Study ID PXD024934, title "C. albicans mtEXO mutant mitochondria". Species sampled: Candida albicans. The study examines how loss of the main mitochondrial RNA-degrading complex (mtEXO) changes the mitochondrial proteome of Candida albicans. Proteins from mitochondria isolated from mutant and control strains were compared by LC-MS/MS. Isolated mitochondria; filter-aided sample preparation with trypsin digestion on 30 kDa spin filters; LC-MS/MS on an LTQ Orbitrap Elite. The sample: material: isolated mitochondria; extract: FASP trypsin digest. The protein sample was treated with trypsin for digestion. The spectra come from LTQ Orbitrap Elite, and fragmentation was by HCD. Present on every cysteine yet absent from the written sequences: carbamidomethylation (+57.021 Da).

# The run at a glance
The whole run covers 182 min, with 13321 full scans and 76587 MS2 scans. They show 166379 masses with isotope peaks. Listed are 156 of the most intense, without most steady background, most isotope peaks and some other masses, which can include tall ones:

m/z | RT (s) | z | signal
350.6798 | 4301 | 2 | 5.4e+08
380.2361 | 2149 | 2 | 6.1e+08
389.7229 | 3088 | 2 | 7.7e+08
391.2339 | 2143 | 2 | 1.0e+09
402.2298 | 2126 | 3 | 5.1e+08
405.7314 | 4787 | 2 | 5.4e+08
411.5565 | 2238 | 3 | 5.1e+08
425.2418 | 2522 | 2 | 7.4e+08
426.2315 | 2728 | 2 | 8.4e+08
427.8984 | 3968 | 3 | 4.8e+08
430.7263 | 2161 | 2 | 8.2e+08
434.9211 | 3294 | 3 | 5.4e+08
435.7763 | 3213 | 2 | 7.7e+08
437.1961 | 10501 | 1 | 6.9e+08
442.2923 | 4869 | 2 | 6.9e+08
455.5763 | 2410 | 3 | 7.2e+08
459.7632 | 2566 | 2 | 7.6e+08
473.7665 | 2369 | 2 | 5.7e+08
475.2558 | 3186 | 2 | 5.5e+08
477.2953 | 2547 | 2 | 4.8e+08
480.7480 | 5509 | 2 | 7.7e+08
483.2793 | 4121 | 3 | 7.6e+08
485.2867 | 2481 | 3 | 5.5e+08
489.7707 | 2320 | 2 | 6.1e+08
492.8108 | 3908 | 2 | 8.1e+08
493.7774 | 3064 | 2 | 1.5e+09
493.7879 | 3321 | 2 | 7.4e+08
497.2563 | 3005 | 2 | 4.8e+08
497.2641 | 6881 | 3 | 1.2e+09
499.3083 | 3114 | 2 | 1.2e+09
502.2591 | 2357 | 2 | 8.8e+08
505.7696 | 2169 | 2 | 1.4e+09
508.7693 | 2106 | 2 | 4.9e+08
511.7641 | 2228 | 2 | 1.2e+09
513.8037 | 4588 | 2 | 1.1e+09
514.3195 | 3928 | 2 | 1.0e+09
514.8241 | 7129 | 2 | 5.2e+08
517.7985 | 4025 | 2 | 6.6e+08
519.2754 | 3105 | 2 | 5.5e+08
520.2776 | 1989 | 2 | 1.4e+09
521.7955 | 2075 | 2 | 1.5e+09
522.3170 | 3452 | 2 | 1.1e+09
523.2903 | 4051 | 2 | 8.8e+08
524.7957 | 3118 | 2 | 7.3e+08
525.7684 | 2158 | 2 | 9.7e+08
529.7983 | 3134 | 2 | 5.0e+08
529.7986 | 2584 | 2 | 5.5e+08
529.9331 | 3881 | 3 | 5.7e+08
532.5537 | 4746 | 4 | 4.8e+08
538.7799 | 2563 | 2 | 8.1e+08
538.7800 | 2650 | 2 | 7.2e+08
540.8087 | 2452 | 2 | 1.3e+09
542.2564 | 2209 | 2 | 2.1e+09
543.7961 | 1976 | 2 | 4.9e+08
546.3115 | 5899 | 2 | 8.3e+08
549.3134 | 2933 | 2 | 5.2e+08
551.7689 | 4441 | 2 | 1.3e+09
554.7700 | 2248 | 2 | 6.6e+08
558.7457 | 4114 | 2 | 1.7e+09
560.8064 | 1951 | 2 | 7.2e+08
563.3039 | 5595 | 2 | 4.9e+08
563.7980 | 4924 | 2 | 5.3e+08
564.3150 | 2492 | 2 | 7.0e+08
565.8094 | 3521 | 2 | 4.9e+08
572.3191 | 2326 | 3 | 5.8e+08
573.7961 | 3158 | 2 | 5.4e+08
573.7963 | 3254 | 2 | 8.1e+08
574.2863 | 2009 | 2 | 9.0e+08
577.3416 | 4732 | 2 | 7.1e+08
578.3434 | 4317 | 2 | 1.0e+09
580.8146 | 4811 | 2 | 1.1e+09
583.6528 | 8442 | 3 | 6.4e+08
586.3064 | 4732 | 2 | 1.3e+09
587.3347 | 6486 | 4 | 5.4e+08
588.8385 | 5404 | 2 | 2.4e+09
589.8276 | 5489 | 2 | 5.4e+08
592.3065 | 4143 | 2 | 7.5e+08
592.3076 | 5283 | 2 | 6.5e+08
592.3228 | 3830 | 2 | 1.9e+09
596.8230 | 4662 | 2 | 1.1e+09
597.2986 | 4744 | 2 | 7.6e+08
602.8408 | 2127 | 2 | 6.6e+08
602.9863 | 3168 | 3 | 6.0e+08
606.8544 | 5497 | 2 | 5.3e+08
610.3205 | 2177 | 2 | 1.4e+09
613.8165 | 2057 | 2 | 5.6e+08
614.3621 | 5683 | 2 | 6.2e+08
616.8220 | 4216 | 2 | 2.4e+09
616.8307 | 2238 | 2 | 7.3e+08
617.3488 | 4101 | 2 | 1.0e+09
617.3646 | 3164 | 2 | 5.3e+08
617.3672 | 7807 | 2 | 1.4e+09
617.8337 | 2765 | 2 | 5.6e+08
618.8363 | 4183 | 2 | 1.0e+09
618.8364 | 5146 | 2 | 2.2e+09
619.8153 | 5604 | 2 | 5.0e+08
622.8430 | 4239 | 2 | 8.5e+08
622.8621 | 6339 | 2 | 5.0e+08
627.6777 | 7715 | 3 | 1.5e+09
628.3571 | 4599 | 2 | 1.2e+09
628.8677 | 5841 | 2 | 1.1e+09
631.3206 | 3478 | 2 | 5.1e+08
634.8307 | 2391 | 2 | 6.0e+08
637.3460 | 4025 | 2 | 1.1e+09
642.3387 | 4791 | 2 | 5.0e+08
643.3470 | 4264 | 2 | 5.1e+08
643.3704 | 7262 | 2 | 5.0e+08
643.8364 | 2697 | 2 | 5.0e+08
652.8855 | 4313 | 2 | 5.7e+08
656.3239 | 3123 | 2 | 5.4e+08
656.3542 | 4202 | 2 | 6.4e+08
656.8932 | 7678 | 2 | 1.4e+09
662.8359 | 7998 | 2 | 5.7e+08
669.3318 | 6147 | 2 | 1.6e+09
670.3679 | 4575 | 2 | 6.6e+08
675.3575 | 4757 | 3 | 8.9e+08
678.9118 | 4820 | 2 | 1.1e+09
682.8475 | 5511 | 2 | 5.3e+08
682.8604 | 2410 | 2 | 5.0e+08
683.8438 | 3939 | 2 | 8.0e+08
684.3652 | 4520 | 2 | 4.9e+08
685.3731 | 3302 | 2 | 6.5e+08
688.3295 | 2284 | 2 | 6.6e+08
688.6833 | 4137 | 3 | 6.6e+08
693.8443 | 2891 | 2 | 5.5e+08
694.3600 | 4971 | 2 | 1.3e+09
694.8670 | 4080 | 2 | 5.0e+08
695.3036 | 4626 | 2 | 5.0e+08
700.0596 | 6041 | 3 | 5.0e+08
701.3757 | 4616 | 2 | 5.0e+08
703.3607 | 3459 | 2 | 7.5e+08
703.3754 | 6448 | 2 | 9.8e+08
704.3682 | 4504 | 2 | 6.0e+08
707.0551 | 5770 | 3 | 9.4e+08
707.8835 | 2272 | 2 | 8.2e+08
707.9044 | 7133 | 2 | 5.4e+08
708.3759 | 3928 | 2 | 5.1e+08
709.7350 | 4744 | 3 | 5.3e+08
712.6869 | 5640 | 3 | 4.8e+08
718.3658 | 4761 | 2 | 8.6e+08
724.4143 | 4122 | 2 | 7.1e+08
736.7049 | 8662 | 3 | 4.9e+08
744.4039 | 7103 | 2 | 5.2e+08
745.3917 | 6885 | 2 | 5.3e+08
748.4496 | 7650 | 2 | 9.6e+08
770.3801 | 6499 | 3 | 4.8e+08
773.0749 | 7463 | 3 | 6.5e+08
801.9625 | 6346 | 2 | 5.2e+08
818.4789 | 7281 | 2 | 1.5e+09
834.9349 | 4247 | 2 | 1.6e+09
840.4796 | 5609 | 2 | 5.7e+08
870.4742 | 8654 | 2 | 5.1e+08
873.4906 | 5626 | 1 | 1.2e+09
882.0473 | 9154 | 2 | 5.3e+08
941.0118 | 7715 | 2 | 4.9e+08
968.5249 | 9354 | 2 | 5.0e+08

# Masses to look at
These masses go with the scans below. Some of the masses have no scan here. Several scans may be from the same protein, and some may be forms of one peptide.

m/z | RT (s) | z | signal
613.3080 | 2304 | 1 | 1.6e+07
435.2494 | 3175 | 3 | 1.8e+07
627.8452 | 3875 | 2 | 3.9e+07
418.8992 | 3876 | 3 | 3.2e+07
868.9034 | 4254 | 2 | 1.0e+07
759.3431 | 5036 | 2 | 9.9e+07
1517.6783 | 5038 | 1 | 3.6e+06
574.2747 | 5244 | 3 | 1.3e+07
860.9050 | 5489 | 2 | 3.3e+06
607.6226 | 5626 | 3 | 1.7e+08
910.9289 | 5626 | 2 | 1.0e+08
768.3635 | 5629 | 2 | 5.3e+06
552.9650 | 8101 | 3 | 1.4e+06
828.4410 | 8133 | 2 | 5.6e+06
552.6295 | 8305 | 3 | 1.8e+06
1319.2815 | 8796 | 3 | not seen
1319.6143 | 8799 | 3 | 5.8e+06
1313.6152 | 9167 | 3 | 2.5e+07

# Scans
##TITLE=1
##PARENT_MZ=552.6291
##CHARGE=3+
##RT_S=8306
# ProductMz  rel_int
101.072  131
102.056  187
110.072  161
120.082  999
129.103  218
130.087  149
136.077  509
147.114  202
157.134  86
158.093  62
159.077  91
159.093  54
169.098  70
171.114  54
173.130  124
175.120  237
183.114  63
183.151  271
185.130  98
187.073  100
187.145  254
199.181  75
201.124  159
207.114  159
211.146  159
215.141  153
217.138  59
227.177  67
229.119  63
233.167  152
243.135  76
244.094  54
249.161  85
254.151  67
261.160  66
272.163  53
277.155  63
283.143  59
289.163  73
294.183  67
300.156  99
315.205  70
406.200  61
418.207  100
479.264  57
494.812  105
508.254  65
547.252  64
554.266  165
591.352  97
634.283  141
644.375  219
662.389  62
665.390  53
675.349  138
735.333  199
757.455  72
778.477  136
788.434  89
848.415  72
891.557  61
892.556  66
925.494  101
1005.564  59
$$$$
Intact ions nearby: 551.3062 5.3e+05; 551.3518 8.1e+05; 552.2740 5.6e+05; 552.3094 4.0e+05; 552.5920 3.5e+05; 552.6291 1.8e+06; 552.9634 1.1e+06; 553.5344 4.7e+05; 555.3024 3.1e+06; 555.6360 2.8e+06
Match: FLASLYILTSEEGGR
Posterior probability: 0.99
Interpreted peaks: 102.056 -> immonium E; 120.082 -> immonium F; 136.077 -> immonium Y; 158.093 -> y1-NH3; 175.120 -> y1; 233.167 -> a2; 244.094 -> int EGG; 254.151 -> int LAS-H2O; 261.160 -> b2; 272.163 -> int LAS; 289.163 -> y3; 418.207 -> y4; 547.252 -> y5; 554.266 -> y10-NH3²⁺; 634.283 -> y6; 735.333 -> y7; 848.415 -> y8

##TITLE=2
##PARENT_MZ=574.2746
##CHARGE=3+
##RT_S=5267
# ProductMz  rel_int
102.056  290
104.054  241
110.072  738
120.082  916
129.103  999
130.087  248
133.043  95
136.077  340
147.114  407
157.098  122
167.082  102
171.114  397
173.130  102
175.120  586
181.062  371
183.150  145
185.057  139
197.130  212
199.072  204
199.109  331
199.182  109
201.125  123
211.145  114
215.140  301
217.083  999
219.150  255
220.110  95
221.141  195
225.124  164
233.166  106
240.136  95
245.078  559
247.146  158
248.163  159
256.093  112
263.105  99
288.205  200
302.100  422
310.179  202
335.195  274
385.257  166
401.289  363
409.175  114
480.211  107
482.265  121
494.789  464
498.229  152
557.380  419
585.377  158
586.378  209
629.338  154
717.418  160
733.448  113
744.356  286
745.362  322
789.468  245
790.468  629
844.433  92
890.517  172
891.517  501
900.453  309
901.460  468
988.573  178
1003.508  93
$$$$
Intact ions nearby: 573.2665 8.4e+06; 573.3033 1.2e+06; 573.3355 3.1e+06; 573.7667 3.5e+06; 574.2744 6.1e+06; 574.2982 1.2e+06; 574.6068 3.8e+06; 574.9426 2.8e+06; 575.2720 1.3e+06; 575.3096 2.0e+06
Match: ELDSAMAGDNCGVLLR
Posterior probability: 0.90
Interpreted peaks: 102.056 -> a1; 104.054 -> immonium M; 133.043 -> immonium C(cam); 175.120 -> y1; 215.140 -> a2; 225.124 -> b2-H2O; 288.205 -> y2; 401.289 -> y3; 557.380 -> y5; 717.418 -> y6; 1003.508 -> y9
Looks chimeric with: DEGVDFFSTK, charge 2, m/z 572.76; its peaks: 147.114 -> y1; 245.078 -> b2; 248.163 -> y2; 302.100 -> b3; 335.195 -> y3; 482.265 -> y4; 629.338 -> y5; 744.356 -> y6; 900.453 -> y8

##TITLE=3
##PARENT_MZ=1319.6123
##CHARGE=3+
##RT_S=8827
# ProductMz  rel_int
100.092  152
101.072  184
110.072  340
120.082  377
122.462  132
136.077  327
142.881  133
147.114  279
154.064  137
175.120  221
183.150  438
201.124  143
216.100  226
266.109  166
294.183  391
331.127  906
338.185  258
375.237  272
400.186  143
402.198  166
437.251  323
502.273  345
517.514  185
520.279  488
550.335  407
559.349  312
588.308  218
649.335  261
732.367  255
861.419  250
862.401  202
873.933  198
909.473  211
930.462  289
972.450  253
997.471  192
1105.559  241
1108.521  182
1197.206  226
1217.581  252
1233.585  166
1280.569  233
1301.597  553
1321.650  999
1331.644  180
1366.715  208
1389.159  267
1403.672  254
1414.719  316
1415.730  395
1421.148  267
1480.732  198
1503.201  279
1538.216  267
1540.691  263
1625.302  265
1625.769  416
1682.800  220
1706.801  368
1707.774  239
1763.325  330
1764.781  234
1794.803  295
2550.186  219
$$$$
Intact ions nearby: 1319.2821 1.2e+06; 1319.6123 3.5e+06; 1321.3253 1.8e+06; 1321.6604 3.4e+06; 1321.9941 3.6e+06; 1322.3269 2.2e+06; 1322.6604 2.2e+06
Match: TNDVTTTFSFPEGEGVDHSQMIM[Oxidation]PGDNIEMVGELIK selected as M+2
Posterior probability: 0.35
Competing matches: TNDVTTTFSFPEGEGVDHSQM[Oxidation]IMPGDNIEMVGELIK selected as M+2 [0.20]; something unlisted [0.45]
Interpreted peaks under the best match: 101.072 -> immonium Q; 110.072 -> immonium H; 120.082 -> immonium F; 147.114 -> y1; 216.100 -> b2; 331.127 -> b3; 400.186 -> int GDNI; 559.349 -> y5; 862.401 -> b8-H2O; 1414.719 -> y13; 1415.730 -> y13 13C; 1538.216 -> y28²⁺; 1763.325 -> y32²⁺

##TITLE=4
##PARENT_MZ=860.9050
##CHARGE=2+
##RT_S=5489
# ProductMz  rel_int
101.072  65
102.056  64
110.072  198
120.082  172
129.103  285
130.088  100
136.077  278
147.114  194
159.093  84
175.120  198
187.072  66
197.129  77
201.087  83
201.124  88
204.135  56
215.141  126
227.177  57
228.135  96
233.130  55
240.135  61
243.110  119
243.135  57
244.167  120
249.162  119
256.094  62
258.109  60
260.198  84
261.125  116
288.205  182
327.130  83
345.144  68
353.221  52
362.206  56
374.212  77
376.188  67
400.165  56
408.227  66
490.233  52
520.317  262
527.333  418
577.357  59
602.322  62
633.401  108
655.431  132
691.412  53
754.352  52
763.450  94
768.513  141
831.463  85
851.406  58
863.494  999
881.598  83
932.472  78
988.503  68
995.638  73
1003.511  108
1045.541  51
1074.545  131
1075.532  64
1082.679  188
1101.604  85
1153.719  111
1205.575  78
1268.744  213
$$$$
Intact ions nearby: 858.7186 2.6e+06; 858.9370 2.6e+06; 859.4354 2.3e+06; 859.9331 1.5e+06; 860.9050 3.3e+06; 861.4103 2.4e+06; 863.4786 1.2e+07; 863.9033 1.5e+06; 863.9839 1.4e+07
The same neutral mass as scan 2, at another charge, but 4 min later. Shared peaks include scan 2's y1, y2 and y9.
Match: ELDSAMAGDNCGVLLR
Posterior probability: 0.90
Interpreted peaks: 102.056 -> a1; 175.120 -> y1; 215.141 -> a2; 243.135 -> b2; 288.205 -> y2; 831.463 -> y7; 1003.511 -> y9; 1074.545 -> y10; 1205.575 -> y11

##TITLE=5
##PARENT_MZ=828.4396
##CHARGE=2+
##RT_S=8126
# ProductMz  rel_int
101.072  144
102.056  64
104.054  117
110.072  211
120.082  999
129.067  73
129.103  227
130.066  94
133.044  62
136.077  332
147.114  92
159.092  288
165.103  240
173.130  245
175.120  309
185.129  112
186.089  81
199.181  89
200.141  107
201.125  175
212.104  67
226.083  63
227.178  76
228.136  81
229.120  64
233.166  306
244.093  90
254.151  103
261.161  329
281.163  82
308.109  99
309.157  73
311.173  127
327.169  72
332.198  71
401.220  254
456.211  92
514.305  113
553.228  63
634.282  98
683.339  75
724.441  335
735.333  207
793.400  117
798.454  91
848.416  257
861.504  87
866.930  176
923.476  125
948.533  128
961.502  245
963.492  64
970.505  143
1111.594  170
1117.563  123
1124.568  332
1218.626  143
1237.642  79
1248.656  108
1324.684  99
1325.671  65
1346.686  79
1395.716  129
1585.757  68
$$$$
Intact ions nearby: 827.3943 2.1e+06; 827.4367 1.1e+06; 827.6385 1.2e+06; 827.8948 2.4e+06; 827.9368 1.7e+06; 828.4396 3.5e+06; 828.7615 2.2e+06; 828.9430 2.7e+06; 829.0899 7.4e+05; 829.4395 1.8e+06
Same neutral mass as scan 1, at another charge, but 3 min earlier. Recurring here: that scan's b2, y1, y6, y7 and y8.
Match: FLASLYILTSEEGGR
Posterior probability: 0.99
Interpreted peaks: 102.056 -> immonium E; 120.082 -> immonium F; 136.077 -> immonium Y; 173.130 -> int SL-CO; 175.120 -> y1; 185.129 -> int LA; 199.181 -> int IL-CO; 201.125 -> int SL; 226.083 -> int EGG-H2O; 227.178 -> int IL; 233.166 -> a2; 244.093 -> int EGG; 261.161 -> b2; 332.198 -> b3; 401.220 -> b4-H2O; 514.305 -> b5-H2O; 634.282 -> y6; 735.333 -> y7; 848.416 -> y8; 961.502 -> y9; 1124.568 -> y10; 1237.642 -> y11; 1324.684 -> y12; 1395.716 -> y13
Looks chimeric with: FCQTFGDYLTVFR, charge 2, m/z 827.39; its peaks: 308.109 -> b2; 798.454 -> y6; 970.505 -> y8; 1218.626 -> y10; 1346.686 -> y11

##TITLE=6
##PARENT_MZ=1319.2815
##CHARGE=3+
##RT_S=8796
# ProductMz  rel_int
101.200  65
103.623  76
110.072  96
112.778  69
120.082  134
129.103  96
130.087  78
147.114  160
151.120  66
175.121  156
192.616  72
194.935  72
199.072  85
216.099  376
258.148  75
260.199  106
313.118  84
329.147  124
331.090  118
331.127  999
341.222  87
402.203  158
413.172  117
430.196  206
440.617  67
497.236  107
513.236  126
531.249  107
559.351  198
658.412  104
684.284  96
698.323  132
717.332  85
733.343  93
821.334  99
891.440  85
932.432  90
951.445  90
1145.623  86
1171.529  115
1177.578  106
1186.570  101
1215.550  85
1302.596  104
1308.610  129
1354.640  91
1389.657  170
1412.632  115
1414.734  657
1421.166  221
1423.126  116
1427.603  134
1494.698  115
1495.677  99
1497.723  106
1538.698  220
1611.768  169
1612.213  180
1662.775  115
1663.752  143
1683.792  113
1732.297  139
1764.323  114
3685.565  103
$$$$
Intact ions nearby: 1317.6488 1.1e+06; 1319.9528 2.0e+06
Match: TNDVTTTFSFPEGEGVDHSQMIM[Oxidation]PGDNIEMVGELIK selected as M+1
Posterior probability: 0.50
Competing matches: TNDVTTTFSFPEGEGVDHSQM[Oxidation]IMPGDNIEMVGELIK selected as M+1 [0.35]
Interpreted peaks under the best match: 110.072 -> immonium H; 120.082 -> immonium F; 129.103 -> y1-H2O; 130.087 -> y1-NH3; 147.114 -> y1; 199.072 -> b2-NH3; 216.099 -> b2; 260.199 -> y2; 313.118 -> b3-H2O; 329.147 -> int NDV; 331.127 -> b3; 402.203 -> a4; 413.172 -> b4-NH3; 430.196 -> b4; 497.236 -> int PGDNI; 513.236 -> b5-H2O; 531.249 -> b5; 559.351 -> y5; 658.412 -> y6; 733.343 -> b7; 1145.623 -> y10; 1177.578 -> y21-H2O²⁺; 1186.570 -> y21²⁺; 1412.632 -> y26-NH3²⁺; 1414.734 -> y13; 1421.166 -> y26²⁺; 1494.698 -> y27²⁺; 1611.768 -> y29²⁺

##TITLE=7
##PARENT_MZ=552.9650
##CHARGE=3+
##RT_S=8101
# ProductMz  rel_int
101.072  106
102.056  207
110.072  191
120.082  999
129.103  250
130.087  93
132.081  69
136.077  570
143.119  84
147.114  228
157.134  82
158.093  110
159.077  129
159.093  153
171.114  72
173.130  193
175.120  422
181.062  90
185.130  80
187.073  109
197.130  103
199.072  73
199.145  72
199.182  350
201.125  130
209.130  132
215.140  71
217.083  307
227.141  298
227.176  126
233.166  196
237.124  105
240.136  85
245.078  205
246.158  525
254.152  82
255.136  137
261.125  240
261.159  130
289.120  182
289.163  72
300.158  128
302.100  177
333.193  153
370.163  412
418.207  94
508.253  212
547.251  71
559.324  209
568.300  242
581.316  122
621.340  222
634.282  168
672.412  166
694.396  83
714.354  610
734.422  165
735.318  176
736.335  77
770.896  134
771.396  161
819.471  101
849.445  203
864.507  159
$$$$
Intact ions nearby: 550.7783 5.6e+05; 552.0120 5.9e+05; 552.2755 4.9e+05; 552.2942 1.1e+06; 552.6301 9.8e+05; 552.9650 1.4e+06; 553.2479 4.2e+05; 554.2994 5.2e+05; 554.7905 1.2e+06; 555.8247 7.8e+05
Match: FLASLYILTSEEGGR selected as M+1
Posterior probability: 0.90
Interpreted peaks: 102.056 -> immonium E; 120.082 -> immonium F; 136.077 -> immonium Y; 158.093 -> y1-NH3; 175.120 -> y1; 233.166 -> a2; 261.159 -> b2; 289.163 -> y3; 418.207 -> y4; 547.251 -> y5; 634.282 -> y6

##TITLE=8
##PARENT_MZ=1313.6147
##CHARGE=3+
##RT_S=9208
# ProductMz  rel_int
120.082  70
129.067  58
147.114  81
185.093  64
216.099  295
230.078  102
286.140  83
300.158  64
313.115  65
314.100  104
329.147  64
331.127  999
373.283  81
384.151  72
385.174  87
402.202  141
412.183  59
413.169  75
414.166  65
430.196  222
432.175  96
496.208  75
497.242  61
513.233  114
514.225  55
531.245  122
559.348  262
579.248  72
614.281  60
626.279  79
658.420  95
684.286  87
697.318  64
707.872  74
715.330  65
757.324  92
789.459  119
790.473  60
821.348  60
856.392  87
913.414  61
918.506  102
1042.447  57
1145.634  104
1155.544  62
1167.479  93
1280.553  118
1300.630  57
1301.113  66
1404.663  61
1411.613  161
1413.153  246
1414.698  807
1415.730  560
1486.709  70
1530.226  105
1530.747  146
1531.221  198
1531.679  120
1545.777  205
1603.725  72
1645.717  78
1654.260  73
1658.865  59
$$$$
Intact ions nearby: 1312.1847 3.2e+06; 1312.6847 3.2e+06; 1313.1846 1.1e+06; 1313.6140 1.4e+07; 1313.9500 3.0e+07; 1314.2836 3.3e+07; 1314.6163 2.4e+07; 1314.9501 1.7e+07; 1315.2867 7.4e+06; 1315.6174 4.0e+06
Match: TNDVTTTFSFPEGEGVDHSQMIMPGDNIEMVGELIK
Posterior probability: 0.99
Interpreted peaks: 120.082 -> immonium F; 147.114 -> y1; 216.099 -> b2; 230.078 -> int ND; 286.140 -> int EGV; 300.158 -> int GEL; 313.115 -> b3-H2O; 314.100 -> b3-NH3; 329.147 -> int NDV; 331.127 -> b3; 373.283 -> y3; 384.151 -> int PGDN; 402.202 -> a4; 412.183 -> b4-H2O; 413.169 -> b4-NH3; 430.196 -> b4; 497.242 -> int PGDNI; 513.233 -> b5-H2O; 514.225 -> b5-NH3; 531.245 -> b5; 559.348 -> y5; 614.281 -> b6-H2O; 626.279 -> int PGDNIE; 658.420 -> y6; 707.872 -> y13²⁺; 715.330 -> b7-H2O; 789.459 -> y7; 918.506 -> y8; 1145.634 -> y10; 1404.663 -> y26-NH3²⁺; 1413.153 -> y26²⁺; 1486.709 -> y27²⁺; 1530.226 -> y28²⁺; 1545.777 -> y14; 1654.260 -> y30²⁺; 1658.865 -> y15

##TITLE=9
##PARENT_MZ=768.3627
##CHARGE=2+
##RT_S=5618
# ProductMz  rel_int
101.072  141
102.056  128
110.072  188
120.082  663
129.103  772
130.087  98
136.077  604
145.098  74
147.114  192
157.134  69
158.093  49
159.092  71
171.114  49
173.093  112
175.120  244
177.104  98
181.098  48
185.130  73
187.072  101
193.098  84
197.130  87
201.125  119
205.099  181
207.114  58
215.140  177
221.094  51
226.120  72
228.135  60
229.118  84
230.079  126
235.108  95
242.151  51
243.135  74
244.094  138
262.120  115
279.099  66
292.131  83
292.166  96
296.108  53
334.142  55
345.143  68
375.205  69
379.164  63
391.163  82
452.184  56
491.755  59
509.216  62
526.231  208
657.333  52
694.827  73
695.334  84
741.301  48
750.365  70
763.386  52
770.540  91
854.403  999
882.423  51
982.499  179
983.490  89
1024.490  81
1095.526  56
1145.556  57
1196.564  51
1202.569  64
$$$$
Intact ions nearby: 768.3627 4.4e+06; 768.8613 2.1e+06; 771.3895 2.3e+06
Match: FGEGYKPQCFFR
Posterior probability: 0.99
Interpreted peaks: 101.072 -> immonium Q; 102.056 -> immonium E; 120.082 -> immonium F; 136.077 -> immonium Y; 158.093 -> y1-NH3; 175.120 -> y1; 177.104 -> a2; 187.072 -> int GE; 193.098 -> int GY-CO; 205.099 -> b2; 221.094 -> int GY; 226.120 -> int PQ; 244.094 -> int GEG; 292.166 -> int YK; 334.142 -> b3; 391.163 -> b4; 491.755 -> y7²⁺; 694.827 -> y11²⁺; 695.334 -> y11²⁺ 13C; 854.403 -> y6; 982.499 -> y7; 1145.556 -> y8

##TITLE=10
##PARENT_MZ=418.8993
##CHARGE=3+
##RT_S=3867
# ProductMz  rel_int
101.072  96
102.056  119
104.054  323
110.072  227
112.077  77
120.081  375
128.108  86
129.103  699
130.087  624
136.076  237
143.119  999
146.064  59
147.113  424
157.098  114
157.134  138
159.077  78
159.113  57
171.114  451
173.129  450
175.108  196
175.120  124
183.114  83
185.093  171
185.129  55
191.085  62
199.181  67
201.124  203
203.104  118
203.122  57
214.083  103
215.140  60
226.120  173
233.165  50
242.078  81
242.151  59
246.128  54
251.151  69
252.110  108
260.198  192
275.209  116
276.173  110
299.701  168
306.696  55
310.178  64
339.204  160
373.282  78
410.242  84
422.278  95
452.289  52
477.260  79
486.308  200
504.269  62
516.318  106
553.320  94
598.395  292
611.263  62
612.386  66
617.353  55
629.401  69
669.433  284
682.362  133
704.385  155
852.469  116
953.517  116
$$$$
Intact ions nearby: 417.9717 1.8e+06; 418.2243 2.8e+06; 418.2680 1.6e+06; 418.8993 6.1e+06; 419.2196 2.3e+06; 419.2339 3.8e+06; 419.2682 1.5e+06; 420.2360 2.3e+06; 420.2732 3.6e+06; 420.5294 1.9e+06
Match: TTVTGIEMFKK
Posterior probability: 0.99
Interpreted peaks: 102.056 -> immonium E; 104.054 -> immonium M; 120.081 -> immonium F; 129.103 -> y1-H2O; 130.087 -> y1-NH3; 147.113 -> y1; 175.108 -> a2; 185.093 -> b2-H2O; 203.104 -> b2; 275.209 -> y2; 422.278 -> y3; 477.260 -> y8²⁺; 553.320 -> y4; 682.362 -> y5; 852.469 -> y7; 953.517 -> y8

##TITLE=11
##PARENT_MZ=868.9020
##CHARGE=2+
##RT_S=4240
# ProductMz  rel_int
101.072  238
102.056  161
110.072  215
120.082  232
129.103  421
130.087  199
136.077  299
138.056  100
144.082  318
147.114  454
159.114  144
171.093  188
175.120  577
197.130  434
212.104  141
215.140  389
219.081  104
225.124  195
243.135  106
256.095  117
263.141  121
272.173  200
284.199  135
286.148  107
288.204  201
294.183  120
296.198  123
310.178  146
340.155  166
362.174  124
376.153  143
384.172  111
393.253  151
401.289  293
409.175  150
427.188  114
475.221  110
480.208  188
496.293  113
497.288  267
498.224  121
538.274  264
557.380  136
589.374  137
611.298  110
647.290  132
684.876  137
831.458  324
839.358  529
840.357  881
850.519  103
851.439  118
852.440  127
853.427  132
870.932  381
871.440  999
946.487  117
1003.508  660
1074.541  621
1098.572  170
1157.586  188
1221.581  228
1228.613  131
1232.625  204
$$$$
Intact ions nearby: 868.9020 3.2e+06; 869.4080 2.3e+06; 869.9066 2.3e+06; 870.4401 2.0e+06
Relative to scan 2, the neutral mass is about 15.99 Da heavier. Recurring here: scan 2's y1, y2, y3, y5 and y9.
Match: ELDSAM[Oxidation]AGDNCGVLLR
Posterior probability: 0.99
Interpreted peaks: 102.056 -> a1; 175.120 -> y1; 215.140 -> a2; 225.124 -> b2-H2O; 243.135 -> b2; 288.204 -> y2; 340.155 -> b3-H2O; 401.289 -> y3; 427.188 -> b4-H2O; 498.224 -> b5-H2O; 557.380 -> y5; 611.298 -> y11²⁺; 831.458 -> y7; 946.487 -> y8; 1003.508 -> y9; 1074.541 -> y10; 1157.586 -> y11-CH4SO; 1221.581 -> y11; 1228.613 -> y12-CH4SO

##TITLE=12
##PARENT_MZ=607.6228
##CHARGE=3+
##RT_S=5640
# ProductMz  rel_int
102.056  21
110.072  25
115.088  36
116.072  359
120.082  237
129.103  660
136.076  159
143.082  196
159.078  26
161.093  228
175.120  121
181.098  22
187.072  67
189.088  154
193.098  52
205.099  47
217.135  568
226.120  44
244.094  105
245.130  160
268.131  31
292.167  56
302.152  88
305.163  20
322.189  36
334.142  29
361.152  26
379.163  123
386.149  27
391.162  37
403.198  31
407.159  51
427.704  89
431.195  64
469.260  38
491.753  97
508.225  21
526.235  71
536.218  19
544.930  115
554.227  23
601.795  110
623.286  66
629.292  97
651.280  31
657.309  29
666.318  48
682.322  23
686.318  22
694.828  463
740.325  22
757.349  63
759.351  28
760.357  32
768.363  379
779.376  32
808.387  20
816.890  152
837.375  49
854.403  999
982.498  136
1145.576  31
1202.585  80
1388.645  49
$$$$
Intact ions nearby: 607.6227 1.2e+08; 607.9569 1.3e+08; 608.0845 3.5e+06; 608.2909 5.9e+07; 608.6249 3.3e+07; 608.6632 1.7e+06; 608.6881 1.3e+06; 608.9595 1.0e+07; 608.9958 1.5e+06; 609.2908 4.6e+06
Against scan 9, this peptide measures about 285.14 Da heavier. Recurring here: scan 9's y1, y6, y7, y7²⁺ and y11²⁺.
Match: STPFGEGYKPQCFFR
Posterior probability: 0.99
Interpreted peaks: 102.056 -> immonium E; 120.082 -> immonium F; 136.076 -> immonium Y; 159.078 -> int GE-CO; 161.093 -> a2; 175.120 -> y1; 187.072 -> int GE; 189.088 -> b2; 205.099 -> int FG; 217.135 -> int PF-CO; 226.120 -> int PQ; 244.094 -> int GEG; 245.130 -> int PF; 268.131 -> b3-H2O; 292.167 -> int YK; 302.152 -> int PFG; 305.163 -> y2-NH3; 322.189 -> y2; 334.142 -> int FGE; 386.149 -> int PQC; 391.162 -> int FGEG; 403.198 -> int TPFG; 407.159 -> int GEGY; 427.704 -> y6²⁺; 431.195 -> int PFGE; 469.260 -> y3; 491.753 -> y7²⁺; 544.930 -> y13³⁺; 601.795 -> y9²⁺; 629.292 -> y4; 651.280 -> int PFGEGY; 657.309 -> y10-H2O²⁺; 666.318 -> y10²⁺; 686.318 -> y11-NH3²⁺; 694.828 -> y11²⁺; 740.325 -> y5-NH3; 757.349 -> y5; 759.351 -> y12-H2O²⁺; 768.363 -> y12²⁺; 816.890 -> y13²⁺; 837.375 -> y6-NH3; 854.403 -> y6; 982.498 -> y7; 1202.585 -> y9; 1388.645 -> y11

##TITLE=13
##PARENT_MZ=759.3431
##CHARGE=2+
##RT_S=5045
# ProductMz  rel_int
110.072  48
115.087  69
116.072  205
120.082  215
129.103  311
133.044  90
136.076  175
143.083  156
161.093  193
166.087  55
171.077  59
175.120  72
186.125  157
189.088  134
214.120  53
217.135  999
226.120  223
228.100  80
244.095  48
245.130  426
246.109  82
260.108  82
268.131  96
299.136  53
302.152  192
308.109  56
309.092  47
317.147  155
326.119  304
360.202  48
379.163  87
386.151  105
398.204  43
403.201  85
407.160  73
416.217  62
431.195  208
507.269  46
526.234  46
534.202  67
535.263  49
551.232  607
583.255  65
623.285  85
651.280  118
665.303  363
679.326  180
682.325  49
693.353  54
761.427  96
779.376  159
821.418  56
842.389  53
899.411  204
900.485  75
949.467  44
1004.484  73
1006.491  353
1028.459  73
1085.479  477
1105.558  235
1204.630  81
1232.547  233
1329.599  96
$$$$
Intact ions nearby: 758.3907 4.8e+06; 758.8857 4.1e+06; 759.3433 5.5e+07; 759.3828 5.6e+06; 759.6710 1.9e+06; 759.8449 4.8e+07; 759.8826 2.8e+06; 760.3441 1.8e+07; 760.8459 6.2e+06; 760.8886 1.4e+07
Compared with scan 12, this peptide measures about 303.17 Da lighter. Shared peaks include that scan's b2. Moved by the same mass: scan 12's y3 to 166.087 (y1 here), y4 to 326.119 (y2 here), y6 to 551.232 (y4 here), y7 to 679.326 (y5 here), y9 to 899.411 (y7 here).
Match: STPFGEGYKPQCF
Posterior probability: 0.99
Interpreted peaks: 120.082 -> immonium F; 133.044 -> immonium C(cam); 136.076 -> immonium Y; 161.093 -> a2; 166.087 -> y1; 171.077 -> b2-H2O; 189.088 -> b2; 244.095 -> int GEG; 268.131 -> b3-H2O; 302.152 -> int PFG; 308.109 -> y2-H2O; 326.119 -> y2; 386.151 -> int PQC; 403.201 -> int TPFG; 407.160 -> int GEGY; 431.195 -> int PFGE; 534.202 -> y4-NH3; 551.232 -> y4; 651.280 -> int PFGEGY; 665.303 -> y11²⁺; 679.326 -> y5; 842.389 -> y6; 899.411 -> y7; 1028.459 -> y8; 1085.479 -> y9; 1232.547 -> y10; 1329.599 -> y11

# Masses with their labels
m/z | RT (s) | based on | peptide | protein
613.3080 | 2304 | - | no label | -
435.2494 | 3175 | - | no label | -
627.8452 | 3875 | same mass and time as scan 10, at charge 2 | TTVTGIEMFKK | TUF1
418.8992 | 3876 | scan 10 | TTVTGIEMFKK | TUF1
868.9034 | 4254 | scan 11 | ELDSAM[Oxidation]AGDNCGVLLR | TUF1
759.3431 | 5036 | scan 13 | STPFGEGYKPQCF | TUF1
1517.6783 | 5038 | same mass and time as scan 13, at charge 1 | STPFGEGYKPQCF | TUF1
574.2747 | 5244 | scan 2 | ELDSAMAGDNCGVLLR | TUF1
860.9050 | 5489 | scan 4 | ELDSAMAGDNCGVLLR | TUF1
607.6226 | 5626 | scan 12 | STPFGEGYKPQCFFR | TUF1
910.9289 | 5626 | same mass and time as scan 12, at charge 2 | STPFGEGYKPQCFFR | TUF1
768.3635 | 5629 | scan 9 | FGEGYKPQCFFR | TUF1
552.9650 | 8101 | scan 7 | FLASLYILTSEEGGR selected as M+1 | TUF1
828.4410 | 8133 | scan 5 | FLASLYILTSEEGGR | TUF1
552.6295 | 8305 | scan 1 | FLASLYILTSEEGGR | TUF1
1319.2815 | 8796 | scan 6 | TNDVTTTFSFPEGEGVDHSQMIM[Oxidation]PGDNIEMVGELIK selected as M+1 (site uncertain) | TUF1
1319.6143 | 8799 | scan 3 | TNDVTTTFSFPEGEGVDHSQMIM[Oxidation]PGDNIEMVGELIK selected as M+2 (only a guess) | TUF1, if the peptide is right
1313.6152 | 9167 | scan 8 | TNDVTTTFSFPEGEGVDHSQMIMPGDNIEMVGELIK | TUF1

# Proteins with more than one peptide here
- Scans 1, 2, 4, 5, 6, 7, 8, 9, 10, 11, 12 and 13: 7 peptides of Elongation factor Tu (TUF1, Q5ABC3). These scans cover residues 281-307 and 332-397 of its 426 residues. Scan 3 may belong here too.